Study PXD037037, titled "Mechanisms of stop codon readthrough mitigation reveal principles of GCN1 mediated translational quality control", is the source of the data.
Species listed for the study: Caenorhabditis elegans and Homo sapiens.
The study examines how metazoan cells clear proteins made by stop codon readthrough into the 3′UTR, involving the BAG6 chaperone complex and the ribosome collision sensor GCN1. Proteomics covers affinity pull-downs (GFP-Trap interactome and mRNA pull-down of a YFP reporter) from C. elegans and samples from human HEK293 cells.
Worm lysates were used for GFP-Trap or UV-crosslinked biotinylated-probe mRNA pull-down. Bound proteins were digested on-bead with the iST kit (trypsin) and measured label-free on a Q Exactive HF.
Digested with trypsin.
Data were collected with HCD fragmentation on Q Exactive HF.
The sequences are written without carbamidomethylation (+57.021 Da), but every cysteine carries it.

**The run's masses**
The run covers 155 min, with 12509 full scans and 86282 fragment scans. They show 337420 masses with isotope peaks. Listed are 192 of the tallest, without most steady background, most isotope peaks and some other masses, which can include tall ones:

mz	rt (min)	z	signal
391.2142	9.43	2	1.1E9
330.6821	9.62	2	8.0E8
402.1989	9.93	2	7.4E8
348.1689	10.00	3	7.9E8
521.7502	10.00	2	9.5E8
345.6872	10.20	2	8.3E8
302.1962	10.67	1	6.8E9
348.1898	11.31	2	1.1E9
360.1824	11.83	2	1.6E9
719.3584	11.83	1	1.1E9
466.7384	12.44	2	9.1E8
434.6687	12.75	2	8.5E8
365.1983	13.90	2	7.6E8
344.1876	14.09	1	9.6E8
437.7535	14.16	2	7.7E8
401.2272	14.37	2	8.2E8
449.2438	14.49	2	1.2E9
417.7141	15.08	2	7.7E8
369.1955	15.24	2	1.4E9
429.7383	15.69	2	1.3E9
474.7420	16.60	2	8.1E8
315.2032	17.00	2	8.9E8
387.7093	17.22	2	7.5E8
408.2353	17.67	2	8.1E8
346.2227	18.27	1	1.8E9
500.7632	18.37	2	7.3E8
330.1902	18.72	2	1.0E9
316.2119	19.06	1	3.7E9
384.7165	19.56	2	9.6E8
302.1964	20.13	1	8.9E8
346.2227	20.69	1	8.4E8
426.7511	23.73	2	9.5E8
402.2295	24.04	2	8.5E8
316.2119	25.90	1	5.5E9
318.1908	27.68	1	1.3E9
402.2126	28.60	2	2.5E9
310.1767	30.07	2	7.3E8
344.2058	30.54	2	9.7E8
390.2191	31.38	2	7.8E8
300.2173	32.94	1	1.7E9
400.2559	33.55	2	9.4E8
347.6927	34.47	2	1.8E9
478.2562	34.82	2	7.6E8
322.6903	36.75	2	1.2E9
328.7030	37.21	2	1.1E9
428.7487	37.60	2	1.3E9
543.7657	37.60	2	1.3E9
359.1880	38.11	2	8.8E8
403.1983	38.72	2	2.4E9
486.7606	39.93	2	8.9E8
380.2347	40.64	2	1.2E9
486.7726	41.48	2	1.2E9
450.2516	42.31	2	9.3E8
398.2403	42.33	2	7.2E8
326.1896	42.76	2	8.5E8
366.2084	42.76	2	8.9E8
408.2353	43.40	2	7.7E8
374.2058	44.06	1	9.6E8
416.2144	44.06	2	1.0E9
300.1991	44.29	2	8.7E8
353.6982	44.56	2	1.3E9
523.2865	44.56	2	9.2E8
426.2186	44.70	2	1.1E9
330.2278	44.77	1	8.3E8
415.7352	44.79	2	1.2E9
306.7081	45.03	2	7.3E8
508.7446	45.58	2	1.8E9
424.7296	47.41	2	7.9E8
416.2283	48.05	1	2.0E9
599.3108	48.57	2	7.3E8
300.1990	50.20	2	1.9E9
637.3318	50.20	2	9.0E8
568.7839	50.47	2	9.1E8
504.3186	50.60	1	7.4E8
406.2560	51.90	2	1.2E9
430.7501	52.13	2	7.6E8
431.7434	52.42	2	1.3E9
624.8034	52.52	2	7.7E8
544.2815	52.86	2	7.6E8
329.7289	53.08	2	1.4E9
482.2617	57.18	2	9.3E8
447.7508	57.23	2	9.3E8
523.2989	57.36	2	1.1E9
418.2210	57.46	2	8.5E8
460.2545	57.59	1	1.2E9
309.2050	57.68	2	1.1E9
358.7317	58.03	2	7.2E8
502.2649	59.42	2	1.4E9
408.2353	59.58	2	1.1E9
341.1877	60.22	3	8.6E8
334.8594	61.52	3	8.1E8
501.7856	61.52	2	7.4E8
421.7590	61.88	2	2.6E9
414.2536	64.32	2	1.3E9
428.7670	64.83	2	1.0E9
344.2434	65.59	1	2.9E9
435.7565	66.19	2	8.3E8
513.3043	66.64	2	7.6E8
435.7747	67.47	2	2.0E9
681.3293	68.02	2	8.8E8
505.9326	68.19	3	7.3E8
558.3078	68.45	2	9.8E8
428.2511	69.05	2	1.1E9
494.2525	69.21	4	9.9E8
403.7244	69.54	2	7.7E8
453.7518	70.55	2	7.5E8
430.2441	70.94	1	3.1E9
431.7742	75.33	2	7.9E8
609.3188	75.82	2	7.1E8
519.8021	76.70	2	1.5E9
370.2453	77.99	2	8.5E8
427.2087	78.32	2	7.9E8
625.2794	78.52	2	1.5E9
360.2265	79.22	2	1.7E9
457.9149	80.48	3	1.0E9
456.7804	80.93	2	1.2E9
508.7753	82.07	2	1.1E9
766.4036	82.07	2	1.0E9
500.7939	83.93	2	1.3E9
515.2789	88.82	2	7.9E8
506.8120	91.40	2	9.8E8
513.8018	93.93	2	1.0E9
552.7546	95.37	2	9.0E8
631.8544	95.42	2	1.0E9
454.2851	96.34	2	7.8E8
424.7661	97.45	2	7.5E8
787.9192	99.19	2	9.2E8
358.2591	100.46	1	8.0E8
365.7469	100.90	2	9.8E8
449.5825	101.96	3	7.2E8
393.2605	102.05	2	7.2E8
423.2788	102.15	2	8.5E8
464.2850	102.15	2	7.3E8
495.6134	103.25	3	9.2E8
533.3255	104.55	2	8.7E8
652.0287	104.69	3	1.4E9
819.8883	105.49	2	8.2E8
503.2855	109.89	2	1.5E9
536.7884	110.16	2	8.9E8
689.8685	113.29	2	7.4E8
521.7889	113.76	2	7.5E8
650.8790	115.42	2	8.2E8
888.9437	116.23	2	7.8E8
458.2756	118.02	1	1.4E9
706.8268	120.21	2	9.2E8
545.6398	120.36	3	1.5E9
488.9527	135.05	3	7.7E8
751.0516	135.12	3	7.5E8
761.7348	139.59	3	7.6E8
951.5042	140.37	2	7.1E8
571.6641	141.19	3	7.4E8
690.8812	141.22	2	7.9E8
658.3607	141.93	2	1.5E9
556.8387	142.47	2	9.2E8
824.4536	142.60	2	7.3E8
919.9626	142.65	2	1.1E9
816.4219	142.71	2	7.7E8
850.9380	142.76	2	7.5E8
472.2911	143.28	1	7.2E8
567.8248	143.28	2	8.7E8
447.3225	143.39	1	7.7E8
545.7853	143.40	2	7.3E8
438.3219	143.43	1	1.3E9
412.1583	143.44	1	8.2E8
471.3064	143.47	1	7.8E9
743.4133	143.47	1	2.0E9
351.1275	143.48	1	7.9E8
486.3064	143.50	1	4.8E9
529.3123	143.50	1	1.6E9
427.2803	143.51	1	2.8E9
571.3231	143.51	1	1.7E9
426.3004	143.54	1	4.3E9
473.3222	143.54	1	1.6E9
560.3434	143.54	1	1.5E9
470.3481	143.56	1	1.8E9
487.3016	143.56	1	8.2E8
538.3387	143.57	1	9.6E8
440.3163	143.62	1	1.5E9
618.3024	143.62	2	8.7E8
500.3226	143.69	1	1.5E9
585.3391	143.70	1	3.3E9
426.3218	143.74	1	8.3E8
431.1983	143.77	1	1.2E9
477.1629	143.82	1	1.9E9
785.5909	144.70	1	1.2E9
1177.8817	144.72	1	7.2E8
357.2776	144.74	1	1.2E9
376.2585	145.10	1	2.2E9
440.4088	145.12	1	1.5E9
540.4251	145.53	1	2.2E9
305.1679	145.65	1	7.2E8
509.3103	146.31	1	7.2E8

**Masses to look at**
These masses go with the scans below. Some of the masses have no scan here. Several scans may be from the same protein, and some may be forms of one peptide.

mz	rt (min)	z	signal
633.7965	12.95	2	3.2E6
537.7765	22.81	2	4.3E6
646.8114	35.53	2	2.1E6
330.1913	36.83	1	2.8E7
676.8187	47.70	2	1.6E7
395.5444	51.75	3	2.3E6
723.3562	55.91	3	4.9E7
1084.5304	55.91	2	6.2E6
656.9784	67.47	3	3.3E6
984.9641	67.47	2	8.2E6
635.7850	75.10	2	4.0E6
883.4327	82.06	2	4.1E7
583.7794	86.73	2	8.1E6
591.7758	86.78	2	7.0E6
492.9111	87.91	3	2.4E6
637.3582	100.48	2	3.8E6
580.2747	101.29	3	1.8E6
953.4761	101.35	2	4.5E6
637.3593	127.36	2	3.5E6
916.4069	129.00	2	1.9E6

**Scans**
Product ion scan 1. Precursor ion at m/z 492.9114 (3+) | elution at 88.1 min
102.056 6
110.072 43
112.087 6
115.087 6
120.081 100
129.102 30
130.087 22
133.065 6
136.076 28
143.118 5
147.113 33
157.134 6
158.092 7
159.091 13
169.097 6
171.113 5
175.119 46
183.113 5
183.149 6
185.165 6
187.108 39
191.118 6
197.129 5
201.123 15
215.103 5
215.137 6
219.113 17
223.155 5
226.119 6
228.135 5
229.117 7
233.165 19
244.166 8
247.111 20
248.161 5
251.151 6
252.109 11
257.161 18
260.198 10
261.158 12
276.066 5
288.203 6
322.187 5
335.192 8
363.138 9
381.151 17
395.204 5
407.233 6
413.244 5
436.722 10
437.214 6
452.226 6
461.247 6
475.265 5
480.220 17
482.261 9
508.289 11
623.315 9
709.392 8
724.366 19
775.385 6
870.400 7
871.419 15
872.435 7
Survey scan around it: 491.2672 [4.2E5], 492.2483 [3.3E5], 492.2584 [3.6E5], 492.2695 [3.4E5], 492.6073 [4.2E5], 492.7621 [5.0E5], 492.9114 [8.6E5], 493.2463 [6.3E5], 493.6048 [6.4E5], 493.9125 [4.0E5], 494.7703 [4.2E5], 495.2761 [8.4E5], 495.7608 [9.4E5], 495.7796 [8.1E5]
Assigned peaks: 102.06 is immonium E; 110.07 is immonium H; 120.08 is immonium F; 129.10 is y1-H2O; 130.09 is y1-NH3; 147.11 is y1; 252.11 is b2; 260.20 is y2; 363.14 is b3-H2O; 381.15 is b3; 407.23 is y3; 452.23 is a4; 480.22 is b4
Rank 1: HNEVFNTDIM[Oxidation]LK - 99%
From: NAD(P) transhydrogenase, mitochondrial (nnt-1, Q18031)

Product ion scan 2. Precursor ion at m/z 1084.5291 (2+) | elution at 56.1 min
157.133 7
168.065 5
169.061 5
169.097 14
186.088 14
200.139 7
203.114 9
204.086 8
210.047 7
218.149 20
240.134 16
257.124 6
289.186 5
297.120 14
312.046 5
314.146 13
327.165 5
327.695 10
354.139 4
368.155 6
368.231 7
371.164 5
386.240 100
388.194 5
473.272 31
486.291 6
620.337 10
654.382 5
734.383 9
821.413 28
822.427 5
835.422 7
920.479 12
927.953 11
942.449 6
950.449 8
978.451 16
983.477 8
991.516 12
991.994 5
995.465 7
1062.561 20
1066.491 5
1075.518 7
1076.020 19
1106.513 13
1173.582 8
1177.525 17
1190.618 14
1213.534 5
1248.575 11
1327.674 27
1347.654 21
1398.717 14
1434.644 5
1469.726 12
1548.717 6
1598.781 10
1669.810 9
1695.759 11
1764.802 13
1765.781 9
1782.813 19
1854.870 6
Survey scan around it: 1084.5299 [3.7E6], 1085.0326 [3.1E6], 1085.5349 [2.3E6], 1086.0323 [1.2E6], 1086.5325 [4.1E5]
Assigned peaks: 169.06 is b2-NH3; 169.10 is internal PA; 186.09 is b2; 200.14 is y2-H2O; 218.15 is y2; 240.13 is internal PAA; 257.12 is internal QQ; 289.19 is y3; 297.12 is b3-NH3; 314.15 is b3; 327.17 is internal SPAA; 354.14 is b4-NH3; 368.23 is y4-H2O; 371.16 is b4; 386.24 is y4; 473.27 is y5; 620.34 is y6; 734.38 is y7; 821.41 is y8; 835.42 is y17++; 920.48 is y9; 927.95 is y19++; 950.45 is a10; 978.45 is b10; 983.48 is y20-NH3++; 991.52 is y10; 991.99 is y20++; 1062.56 is y11; 1075.52 is precursor-H2O++; 1076.02 is precursor-NH3++; 1106.51 is b11; 1173.58 is y12-NH3; 1177.53 is b12; 1190.62 is y12; 1248.58 is b13; 1327.67 is y13; 1347.65 is b14; 1398.72 is y14; 1434.64 is b15; 1469.73 is y15; 1548.72 is b16; 1598.78 is y16; 1669.81 is y17; 1695.76 is b17; 1764.80 is b18-H2O; 1765.78 is b18-NH3; 1782.81 is b18
Rank 1: GQQGQAEAAHQAAVSNFSPAAK - 99%
From: SXP/RAL-2 family protein Ani s 5-like cation-binding domain-containing protein (srlf-1, Q17698)

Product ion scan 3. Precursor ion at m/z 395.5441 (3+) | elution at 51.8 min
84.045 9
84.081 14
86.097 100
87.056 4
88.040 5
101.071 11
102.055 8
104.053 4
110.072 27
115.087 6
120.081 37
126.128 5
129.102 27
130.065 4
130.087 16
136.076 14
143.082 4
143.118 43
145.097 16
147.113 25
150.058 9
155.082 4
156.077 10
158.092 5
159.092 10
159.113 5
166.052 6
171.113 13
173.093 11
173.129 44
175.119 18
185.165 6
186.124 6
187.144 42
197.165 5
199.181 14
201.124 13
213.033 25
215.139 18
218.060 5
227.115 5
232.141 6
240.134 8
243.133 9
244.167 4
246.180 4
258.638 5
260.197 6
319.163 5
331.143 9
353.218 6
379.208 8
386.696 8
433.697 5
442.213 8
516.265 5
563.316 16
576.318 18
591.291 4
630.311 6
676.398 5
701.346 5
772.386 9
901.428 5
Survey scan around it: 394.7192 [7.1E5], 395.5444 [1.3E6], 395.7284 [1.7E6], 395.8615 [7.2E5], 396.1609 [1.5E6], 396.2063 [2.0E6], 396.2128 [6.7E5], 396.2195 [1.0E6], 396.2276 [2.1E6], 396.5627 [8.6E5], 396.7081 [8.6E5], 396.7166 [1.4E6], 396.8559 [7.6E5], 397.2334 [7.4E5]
Assigned peaks: 84.05 is immonium E-H2O; 86.10 is immonium L/I; 87.06 is immonium N; 102.06 is immonium E; 110.07 is immonium H; 120.08 is immonium F; 143.12 is a2; 158.09 is y1-NH3; 171.11 is b2; 175.12 is y1; 232.14 is y2; 258.64 is y4++; 379.21 is y3; 386.70 is y7++; 442.21 is y8-H2O++; 516.27 is y4; 630.31 is y5; 701.35 is y6; 772.39 is y7; 901.43 is y8
Rank 1: AVIEAANHFGR - 99%
From: NAD(P) transhydrogenase, mitochondrial (nnt-1, Q18031)

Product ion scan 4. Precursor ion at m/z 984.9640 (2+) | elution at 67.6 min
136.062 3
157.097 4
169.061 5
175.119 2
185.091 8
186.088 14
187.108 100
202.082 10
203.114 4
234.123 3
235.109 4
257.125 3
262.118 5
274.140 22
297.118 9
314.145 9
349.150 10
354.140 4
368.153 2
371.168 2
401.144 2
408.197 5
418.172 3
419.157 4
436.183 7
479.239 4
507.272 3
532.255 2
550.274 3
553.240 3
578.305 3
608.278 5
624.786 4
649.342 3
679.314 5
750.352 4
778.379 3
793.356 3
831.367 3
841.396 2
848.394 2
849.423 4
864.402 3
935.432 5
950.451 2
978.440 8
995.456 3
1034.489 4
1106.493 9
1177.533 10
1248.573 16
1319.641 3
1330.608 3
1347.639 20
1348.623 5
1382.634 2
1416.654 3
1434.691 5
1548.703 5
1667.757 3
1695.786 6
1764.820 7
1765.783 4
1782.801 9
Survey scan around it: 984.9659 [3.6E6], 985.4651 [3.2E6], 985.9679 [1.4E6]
Compared with scan 2, this peptide measures about 199.13 Da lighter. Recurring here: that scan's b10, b11, b12, b13, b14, b16, b17 and b18. Moved by the same mass: scan 2's y4 to 187.11 (y2 here), y5 to 274.14 (y3 here).
Assigned peaks: 157.10 is internal SP-CO; 169.06 is b2-NH3; 185.09 is internal SP; 186.09 is b2; 187.11 is y2; 202.08 is internal SN; 234.12 is internal NF-CO; 235.11 is internal FS; 257.13 is internal QQ; 262.12 is internal NF; 274.14 is y3; 297.12 is b3-NH3; 314.15 is b3; 349.15 is internal SNF; 354.14 is b4-NH3; 371.17 is b4; 408.20 is internal AAHQ; 436.18 is internal SNFS; 553.24 is b6-NH3; 624.79 is b13++; 848.39 is b17++; 978.44 is b10; 1106.49 is b11; 1177.53 is b12; 1248.57 is b13; 1319.64 is a14; 1330.61 is b14-NH3; 1347.64 is b14; 1382.63 is y14-NH3; 1416.65 is b15-H2O; 1548.70 is b16; 1695.79 is b17; 1764.82 is b18-H2O; 1765.78 is b18-NH3; 1782.80 is b18
Rank 1: GQQGQAEAAHQAAVSNFSPA - 99%
From: SXP/RAL-2 family protein Ani s 5-like cation-binding domain-containing protein (srlf-1, Q17698)

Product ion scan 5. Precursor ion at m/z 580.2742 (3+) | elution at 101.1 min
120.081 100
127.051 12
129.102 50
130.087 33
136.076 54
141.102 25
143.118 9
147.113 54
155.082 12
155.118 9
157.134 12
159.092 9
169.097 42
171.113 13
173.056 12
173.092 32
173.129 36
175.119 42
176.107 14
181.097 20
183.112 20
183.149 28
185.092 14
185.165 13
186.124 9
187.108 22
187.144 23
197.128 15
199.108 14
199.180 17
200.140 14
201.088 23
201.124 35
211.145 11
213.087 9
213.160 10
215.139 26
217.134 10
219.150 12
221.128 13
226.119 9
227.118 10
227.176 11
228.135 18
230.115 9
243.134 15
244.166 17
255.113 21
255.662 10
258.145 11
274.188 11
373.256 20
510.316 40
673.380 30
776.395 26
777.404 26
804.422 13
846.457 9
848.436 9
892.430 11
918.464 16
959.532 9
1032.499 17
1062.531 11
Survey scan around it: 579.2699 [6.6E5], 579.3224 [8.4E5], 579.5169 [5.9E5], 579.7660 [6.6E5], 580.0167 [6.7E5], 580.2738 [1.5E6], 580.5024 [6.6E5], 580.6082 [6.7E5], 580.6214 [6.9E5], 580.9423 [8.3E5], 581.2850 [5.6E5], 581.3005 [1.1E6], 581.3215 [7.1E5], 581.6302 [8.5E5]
Assigned peaks: 120.08 is immonium F; 136.08 is immonium Y; 175.12 is y1; 181.10 is b2-CH4SO; 255.66 is y4++; 274.19 is y2; 373.26 is y3; 510.32 is y4; 673.38 is y5; 804.42 is y6; 918.46 is y7; 1032.50 is y8
Rank 1: M[Oxidation]PFDTVNNMYHVVR - 99%
From: Tyramine beta-hydroxylase (tbh-1, Q9XTQ6)

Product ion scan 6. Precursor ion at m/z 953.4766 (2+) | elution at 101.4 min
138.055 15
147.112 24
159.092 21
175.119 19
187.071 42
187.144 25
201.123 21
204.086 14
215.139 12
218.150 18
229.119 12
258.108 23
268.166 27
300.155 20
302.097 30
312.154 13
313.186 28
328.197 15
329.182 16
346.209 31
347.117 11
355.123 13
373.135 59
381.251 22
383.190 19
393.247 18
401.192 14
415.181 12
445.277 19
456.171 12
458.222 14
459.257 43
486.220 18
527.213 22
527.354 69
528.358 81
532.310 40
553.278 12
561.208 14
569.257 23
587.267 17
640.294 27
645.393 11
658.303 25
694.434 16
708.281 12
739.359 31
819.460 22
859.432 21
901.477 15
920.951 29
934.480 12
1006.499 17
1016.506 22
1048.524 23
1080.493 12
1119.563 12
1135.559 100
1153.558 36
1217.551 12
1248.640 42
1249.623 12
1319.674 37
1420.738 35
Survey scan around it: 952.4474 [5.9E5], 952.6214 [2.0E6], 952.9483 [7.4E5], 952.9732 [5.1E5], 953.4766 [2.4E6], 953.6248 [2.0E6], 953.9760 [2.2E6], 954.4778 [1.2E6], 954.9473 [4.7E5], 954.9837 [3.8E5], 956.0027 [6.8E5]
Assigned peaks: 147.11 is y1; 187.07 is b2; 187.14 is internal LT-CO; 201.12 is y2-NH3; 215.14 is internal LT; 218.15 is y2; 229.12 is internal DL; 258.11 is b3; 300.16 is internal ADL; 302.10 is internal DAD; 328.20 is y3-H2O; 329.18 is y3-NH3; 346.21 is y3; 355.12 is b4-H2O; 373.14 is b4; 415.18 is internal DADL; 445.28 is y4; 458.22 is a5; 486.22 is b5; 532.31 is y5; 569.26 is b6-H2O; 587.27 is b6; 640.29 is b7-H2O; 645.39 is y6; 658.30 is b7; 819.46 is y8; 934.48 is y9; 1048.52 is y10; 1135.56 is y11; 1248.64 is y12; 1319.67 is y13; 1420.74 is y14
Rank 1: ADADLTAISNDSSLSVQAK - 99%
From: SXP/RAL-2 family protein Ani s 5-like cation-binding domain-containing protein (srlf-1, Q17698)

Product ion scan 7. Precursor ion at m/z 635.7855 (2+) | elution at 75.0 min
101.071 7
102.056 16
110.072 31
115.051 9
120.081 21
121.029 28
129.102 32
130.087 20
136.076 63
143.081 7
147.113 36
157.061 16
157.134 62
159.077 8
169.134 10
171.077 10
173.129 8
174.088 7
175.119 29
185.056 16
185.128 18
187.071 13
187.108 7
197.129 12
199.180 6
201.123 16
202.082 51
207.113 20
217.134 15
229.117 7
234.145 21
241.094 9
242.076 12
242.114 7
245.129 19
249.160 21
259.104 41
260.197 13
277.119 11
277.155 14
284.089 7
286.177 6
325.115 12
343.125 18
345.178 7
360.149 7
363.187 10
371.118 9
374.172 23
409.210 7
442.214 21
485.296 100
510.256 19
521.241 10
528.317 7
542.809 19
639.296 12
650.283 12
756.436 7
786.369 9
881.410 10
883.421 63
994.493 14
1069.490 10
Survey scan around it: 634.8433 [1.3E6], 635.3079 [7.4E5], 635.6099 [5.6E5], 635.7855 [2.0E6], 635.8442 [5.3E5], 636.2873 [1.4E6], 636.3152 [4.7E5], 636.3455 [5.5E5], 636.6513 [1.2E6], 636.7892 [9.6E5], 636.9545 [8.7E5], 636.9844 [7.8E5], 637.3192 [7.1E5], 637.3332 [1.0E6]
Assigned peaks: 102.06 is immonium E; 120.08 is immonium F; 129.10 is y1-H2O; 130.09 is y1-NH3; 147.11 is y1; 174.09 is a2; 185.06 is b2-NH3; 202.08 is b2; 234.15 is y2; 241.09 is b3-H2O; 242.08 is b3-NH3; 259.10 is b3; 345.18 is y3-H2O; 363.19 is y3; 371.12 is b4-NH3; 374.17 is internal EPF; 442.21 is y7++; 510.26 is y4; 521.24 is internal PFEF; 639.30 is y5; 650.28 is internal PFEFE; 786.37 is y6; 883.42 is y7; 1069.49 is y9
Rank 1: SNGEPFEFESK - 99%
From: Tyramine beta-hydroxylase (tbh-1, Q9XTQ6)

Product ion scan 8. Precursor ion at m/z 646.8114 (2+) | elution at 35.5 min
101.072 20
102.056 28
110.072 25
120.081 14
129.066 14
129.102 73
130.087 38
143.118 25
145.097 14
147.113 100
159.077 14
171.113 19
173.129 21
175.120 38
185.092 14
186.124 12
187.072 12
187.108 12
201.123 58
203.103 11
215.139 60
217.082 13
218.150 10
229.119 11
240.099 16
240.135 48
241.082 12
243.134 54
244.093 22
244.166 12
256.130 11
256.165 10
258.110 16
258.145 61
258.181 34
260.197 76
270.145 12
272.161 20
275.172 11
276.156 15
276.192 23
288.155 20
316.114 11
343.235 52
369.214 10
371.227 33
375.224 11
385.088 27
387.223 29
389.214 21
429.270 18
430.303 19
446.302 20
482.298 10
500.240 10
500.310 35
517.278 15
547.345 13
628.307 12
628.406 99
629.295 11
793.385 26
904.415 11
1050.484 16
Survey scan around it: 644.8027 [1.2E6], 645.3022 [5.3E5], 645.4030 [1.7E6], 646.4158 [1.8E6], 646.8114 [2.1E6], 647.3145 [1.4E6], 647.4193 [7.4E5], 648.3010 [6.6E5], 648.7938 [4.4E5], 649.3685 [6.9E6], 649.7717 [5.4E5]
Assigned peaks: 101.07 is immonium Q; 102.06 is immonium E; 120.08 is immonium F; 129.10 is y1-H2O; 130.09 is y1-NH3; 147.11 is y1; 215.14 is a2; 243.13 is b2; 258.15 is y2-NH3; 275.17 is y2; 389.21 is y3; 500.24 is b4; 517.28 is y4; 628.31 is y5-H2O; 629.30 is b5-H2O; 793.39 is y6; 904.42 is b7; 1050.48 is y8
Rank 1: IEEQFEQNQK - 99%
From: SUN domain-containing protein (suco-1, O61794)

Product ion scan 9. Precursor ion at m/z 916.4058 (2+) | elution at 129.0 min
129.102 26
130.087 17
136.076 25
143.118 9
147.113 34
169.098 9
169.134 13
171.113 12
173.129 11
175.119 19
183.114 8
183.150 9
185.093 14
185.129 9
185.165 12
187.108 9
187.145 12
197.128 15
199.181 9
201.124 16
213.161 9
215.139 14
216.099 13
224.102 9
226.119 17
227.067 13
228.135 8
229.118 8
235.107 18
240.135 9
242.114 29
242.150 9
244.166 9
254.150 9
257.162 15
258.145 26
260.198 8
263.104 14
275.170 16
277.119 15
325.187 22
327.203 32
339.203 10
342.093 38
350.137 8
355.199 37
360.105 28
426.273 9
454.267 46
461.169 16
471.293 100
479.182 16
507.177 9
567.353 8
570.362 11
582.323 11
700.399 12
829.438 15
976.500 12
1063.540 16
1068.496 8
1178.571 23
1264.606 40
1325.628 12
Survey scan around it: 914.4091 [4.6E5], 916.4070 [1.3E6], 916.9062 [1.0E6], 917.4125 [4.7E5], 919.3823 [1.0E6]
Assigned peaks: 129.10 is y1-H2O; 130.09 is y1-NH3; 147.11 is y1; 227.07 is b2-H2O; 257.16 is y2-H2O; 258.15 is y2-NH3; 275.17 is y2; 325.19 is internal QPV; 342.09 is b3-H2O; 350.14 is internal FDS; 360.11 is b3; 454.27 is y4-NH3; 471.29 is y4; 507.18 is b4; 582.32 is y5-NH3; 700.40 is y6; 829.44 is y7; 976.50 is y8; 1063.54 is y9; 1178.57 is y10; 1325.63 is y11
Rank 1: EDDFFDSFETQPVQK - 99%
From: Uncharacterized protein F07F6.4 (F07F6.4, Q09531)

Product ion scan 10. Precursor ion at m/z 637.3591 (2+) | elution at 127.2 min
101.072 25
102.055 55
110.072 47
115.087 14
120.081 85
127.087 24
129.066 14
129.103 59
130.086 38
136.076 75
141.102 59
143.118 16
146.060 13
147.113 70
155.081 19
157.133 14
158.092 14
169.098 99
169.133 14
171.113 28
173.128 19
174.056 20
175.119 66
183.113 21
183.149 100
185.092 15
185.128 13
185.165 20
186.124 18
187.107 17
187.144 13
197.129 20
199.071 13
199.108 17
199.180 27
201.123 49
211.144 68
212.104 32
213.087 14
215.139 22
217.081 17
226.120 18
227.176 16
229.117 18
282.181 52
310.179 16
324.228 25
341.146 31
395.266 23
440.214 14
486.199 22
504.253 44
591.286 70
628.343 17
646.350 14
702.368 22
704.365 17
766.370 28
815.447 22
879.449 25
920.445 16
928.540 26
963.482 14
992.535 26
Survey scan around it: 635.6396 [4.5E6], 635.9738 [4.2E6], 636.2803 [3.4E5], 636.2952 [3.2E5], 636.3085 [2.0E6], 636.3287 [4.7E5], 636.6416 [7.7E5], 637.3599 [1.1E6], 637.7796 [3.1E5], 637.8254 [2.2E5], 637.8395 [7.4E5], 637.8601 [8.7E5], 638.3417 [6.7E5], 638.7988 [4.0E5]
Assigned peaks: 102.06 is immonium E; 129.10 is y1-H2O; 130.09 is y1-NH3; 141.10 is a2; 147.11 is y1; 169.10 is b2; 282.18 is b3; 324.23 is internal PIL; 395.27 is b4; 702.37 is y6-CH4SO; 766.37 is y6; 815.45 is y7-CH4SO; 879.45 is y7; 928.54 is y8-CH4SO; 992.54 is y8
Rank 1: APILITEEM[Oxidation]IK - 99%
From: NAD(P) transhydrogenase, mitochondrial (nnt-1, Q18031)

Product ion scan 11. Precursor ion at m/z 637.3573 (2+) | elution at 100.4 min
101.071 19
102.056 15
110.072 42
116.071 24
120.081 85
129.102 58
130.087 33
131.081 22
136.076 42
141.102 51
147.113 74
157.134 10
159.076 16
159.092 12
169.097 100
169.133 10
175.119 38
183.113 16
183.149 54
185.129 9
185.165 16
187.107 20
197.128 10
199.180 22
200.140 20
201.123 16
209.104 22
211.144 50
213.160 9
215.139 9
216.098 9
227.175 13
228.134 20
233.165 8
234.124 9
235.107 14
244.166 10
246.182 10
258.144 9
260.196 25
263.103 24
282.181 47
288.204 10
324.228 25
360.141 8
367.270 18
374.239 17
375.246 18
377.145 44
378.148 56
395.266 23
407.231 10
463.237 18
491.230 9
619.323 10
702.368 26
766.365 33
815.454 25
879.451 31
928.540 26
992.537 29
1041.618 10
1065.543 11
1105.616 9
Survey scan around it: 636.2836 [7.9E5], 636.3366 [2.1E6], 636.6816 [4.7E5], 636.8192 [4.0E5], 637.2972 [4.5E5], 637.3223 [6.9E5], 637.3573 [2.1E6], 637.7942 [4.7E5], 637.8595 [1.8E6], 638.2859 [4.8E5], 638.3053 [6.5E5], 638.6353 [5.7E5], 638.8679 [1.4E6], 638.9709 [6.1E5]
Same precursor as scan 10, but 27 min earlier. The peaks in common include scan 10's b2, b3, b4, y1, y6, y7 and y8.
Assigned peaks: 102.06 is immonium E; 129.10 is y1-H2O; 130.09 is y1-NH3; 141.10 is a2; 147.11 is y1; 169.10 is b2; 260.20 is y2; 282.18 is b3; 324.23 is internal PIL; 360.14 is internal TEE; 367.27 is a4; 395.27 is b4; 407.23 is y3; 702.37 is y6-CH4SO; 766.37 is y6; 815.45 is y7-CH4SO; 879.45 is y7; 928.54 is y8-CH4SO; 992.54 is y8; 1041.62 is y9-CH4SO; 1105.62 is y9
Rank 1: APILITEEM[Oxidation]IK - 99%
From: NAD(P) transhydrogenase, mitochondrial (nnt-1, Q18031)

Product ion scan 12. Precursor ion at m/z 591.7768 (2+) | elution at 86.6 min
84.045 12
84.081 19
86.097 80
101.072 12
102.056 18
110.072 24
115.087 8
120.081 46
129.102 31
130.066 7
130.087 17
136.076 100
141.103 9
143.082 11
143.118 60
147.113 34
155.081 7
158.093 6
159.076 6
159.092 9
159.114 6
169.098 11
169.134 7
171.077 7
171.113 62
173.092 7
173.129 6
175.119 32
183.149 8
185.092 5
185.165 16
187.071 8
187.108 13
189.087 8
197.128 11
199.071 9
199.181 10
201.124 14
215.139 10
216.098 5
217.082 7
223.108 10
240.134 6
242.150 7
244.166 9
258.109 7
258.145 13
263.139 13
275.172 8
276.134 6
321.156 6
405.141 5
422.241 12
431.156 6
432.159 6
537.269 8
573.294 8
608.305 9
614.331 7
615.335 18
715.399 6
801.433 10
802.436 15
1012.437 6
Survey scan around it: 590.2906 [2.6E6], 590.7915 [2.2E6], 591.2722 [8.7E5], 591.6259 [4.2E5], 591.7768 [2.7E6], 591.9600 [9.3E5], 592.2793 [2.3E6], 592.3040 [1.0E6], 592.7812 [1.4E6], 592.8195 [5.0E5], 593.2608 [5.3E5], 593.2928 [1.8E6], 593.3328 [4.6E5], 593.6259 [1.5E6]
Assigned peaks: 84.05 is immonium Q-NH3; 84.08 is immonium K-NH3; 101.07 is immonium Q; 120.08 is immonium F; 129.10 is y1-H2O; 130.09 is y1-NH3; 143.12 is a2; 147.11 is y1; 159.09 is immonium W; 171.11 is b2; 242.15 is b3; 258.11 is internal AAD; 258.15 is y2-NH3; 275.17 is y2; 405.14 is internal ADW[Dioxidation]; 422.24 is y3; 537.27 is y4; 608.31 is y5; 1012.44 is y8
Rank 1: VAADW[Dioxidation]ADFQK - 85%
From: SXP/RAL-2 family protein Ani s 5-like cation-binding domain-containing protein (srlf-1, Q17698)

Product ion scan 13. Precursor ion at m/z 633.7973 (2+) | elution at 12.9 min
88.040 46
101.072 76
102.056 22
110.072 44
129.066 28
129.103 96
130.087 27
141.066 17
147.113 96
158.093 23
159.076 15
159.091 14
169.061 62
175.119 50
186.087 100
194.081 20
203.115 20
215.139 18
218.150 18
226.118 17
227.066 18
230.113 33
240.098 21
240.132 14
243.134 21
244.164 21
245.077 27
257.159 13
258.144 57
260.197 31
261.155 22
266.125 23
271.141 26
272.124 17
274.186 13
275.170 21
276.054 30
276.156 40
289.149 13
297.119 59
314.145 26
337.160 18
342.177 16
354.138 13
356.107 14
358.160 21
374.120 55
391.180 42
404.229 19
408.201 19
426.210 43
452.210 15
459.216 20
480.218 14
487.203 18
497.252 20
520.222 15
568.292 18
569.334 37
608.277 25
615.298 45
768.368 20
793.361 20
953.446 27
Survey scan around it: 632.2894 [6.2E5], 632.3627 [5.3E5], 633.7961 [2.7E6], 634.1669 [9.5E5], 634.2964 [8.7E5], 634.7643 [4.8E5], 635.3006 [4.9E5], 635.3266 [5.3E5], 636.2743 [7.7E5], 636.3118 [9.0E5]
Relative to scan 2, the neutral mass is about 901.46 Da lighter. The peaks in common include that scan's b2 and b3. Moved by the same mass: scan 2's y12 to 289.15 (y3 here), y13 to 426.21 (y4 here), y14 to 497.25 (y5 here).
Assigned peaks: 101.07 is immonium Q; 102.06 is immonium E; 110.07 is immonium H; 158.09 is a2; 169.06 is b2-NH3; 186.09 is b2; 271.14 is y3-H2O; 272.12 is y3-NH3; 289.15 is y3; 297.12 is b3-NH3; 314.15 is b3; 337.16 is internal AHQ; 354.14 is b4-NH3; 408.20 is y4-H2O; 426.21 is y4; 480.22 is y5-NH3; 497.25 is y5; 568.29 is y6; 768.37 is y8; 953.45 is y10
Rank 1: GQQGQAEAAHQAA - 99%
From: SXP/RAL-2 family protein Ani s 5-like cation-binding domain-containing protein (srlf-1, Q17698)

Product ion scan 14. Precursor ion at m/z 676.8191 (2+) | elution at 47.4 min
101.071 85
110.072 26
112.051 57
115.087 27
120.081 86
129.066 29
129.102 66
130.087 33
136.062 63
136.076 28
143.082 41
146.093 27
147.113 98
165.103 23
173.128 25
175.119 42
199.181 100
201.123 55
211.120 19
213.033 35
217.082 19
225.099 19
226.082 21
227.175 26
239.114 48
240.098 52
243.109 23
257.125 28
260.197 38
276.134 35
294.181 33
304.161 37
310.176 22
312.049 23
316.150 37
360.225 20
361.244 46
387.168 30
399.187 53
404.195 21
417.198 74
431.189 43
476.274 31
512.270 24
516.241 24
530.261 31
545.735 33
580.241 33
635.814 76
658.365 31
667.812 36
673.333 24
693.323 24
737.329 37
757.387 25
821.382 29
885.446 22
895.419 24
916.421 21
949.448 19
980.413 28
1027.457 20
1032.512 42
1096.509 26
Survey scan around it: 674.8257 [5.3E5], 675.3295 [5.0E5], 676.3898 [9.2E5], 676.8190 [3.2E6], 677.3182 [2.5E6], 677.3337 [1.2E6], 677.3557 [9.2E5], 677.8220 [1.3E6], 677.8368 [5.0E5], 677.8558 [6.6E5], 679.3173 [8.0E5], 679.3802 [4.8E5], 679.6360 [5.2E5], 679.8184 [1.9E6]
Assigned peaks: 101.07 is a1; 120.08 is immonium F; 175.12 is y1; 239.11 is b2-H2O; 240.10 is b2-NH3; 257.13 is b2; 304.16 is y2; 387.17 is b3-NH3; 404.20 is b3; 516.24 is y4-CH4SO; 580.24 is y4; 667.81 is precursor-H2O++; 693.32 is y5; 757.39 is y6-CH4SO; 821.38 is y6; 885.45 is y7-CH4SO; 949.45 is y7; 1032.51 is y8-CH4SO; 1096.51 is y8
Rank 1: QQFQQIM[Oxidation]EER - 90%
From: Uncharacterized protein C51G7.4 (C51G7.4, Q9N5W1)

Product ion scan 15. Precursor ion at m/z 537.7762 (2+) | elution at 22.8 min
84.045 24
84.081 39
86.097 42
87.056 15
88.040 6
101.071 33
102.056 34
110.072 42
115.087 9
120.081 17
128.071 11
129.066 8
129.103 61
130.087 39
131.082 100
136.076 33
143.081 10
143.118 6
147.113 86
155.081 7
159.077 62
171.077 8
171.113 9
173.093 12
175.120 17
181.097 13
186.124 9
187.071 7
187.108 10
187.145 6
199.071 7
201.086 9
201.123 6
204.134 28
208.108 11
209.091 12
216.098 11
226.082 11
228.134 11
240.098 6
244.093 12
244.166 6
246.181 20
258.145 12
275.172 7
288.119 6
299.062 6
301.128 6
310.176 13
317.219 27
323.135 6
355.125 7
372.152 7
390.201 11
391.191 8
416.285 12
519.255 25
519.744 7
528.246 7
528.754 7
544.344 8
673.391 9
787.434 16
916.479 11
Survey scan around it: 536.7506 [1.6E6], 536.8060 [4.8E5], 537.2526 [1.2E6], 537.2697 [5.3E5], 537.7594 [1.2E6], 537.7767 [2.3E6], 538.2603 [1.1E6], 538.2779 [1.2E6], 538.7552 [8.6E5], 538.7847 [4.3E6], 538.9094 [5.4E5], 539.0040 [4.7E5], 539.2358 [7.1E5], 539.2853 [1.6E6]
Assigned peaks: 84.05 is immonium E-H2O; 84.08 is immonium K-NH3; 87.06 is immonium N; 101.07 is immonium Q; 102.06 is immonium E; 129.10 is y1-H2O; 130.09 is y1-NH3; 131.08 is a2; 147.11 is y1; 159.08 is b2; 246.18 is y2; 288.12 is b3; 317.22 is y3; 372.15 is internal NEQ; 416.29 is y4; 544.34 is y5; 673.39 is y6; 787.43 is y7; 916.48 is y8
Rank 1: SAENEQVAVK - 99%
From: CUB-like domain-containing protein (CELE_F35E12.6, O02358)

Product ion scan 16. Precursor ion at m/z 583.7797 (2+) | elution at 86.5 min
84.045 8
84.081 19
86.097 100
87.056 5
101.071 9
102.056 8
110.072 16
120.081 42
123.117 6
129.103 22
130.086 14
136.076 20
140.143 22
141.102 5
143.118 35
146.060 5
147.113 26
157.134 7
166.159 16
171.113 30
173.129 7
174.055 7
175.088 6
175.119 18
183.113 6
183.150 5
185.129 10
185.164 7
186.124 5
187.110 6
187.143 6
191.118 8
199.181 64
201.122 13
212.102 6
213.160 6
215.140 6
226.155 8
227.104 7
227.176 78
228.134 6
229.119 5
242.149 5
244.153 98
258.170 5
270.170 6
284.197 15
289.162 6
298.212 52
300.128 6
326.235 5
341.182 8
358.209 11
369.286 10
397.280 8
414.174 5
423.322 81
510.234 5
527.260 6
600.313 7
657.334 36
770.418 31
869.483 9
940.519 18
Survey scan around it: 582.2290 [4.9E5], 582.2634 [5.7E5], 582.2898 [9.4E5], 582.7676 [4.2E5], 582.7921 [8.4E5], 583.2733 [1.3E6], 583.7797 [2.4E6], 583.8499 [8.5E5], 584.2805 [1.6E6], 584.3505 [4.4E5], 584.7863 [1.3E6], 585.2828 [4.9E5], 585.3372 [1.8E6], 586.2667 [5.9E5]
Assigned peaks: none
Rank 1: unknown

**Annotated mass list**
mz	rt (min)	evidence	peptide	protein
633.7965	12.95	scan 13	GQQGQAEAAHQAA	srlf-1
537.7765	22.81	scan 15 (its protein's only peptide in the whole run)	SAENEQVAVK	CUB-like domain-containing protein (O02358) (rests on one peptide)
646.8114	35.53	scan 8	IEEQFEQNQK	suco-1
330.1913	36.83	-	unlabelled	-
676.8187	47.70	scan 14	QQFQQIM[Oxidation]EER	C51G7.4
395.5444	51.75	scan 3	AVIEAANHFGR	nnt-1
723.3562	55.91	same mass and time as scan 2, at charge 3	GQQGQAEAAHQAAVSNFSPAAK	srlf-1
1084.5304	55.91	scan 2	GQQGQAEAAHQAAVSNFSPAAK	srlf-1
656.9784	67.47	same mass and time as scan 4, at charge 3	GQQGQAEAAHQAAVSNFSPA	srlf-1
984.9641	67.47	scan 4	GQQGQAEAAHQAAVSNFSPA	srlf-1
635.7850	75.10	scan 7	SNGEPFEFESK	tbh-1
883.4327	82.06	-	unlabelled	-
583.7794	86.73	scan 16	unlabelled	-
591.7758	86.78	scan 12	VAADW[Dioxidation]ADFQK	srlf-1
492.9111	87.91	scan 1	HNEVFNTDIM[Oxidation]LK	nnt-1
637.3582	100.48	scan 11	APILITEEM[Oxidation]IK	nnt-1
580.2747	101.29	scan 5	M[Oxidation]PFDTVNNMYHVVR	tbh-1
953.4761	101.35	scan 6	ADADLTAISNDSSLSVQAK	srlf-1
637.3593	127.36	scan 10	APILITEEM[Oxidation]IK	nnt-1
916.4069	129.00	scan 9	EDDFFDSFETQPVQK	F07F6.4

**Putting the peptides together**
- Scans 1, 3, 10 and 11: 3 peptides of NAD(P) transhydrogenase, mitochondrial (nnt-1, Q18031). These scans cover residues 88-99, 169-179 and 291-301 of its 1041 residues.
- Scans 2, 4, 6, 12 and 13: 5 peptides of SXP/RAL-2 family protein Ani s 5-like cation-binding domain-containing protein (srlf-1, Q17698). These scans cover residues 72-81, 85-106 and 108-126 of its 151 residues.
- Scans 5 and 7: 2 peptides of Tyramine beta-hydroxylase (tbh-1, Q9XTQ6). These scans cover residues 285-298 and 609-619 of its 657 residues.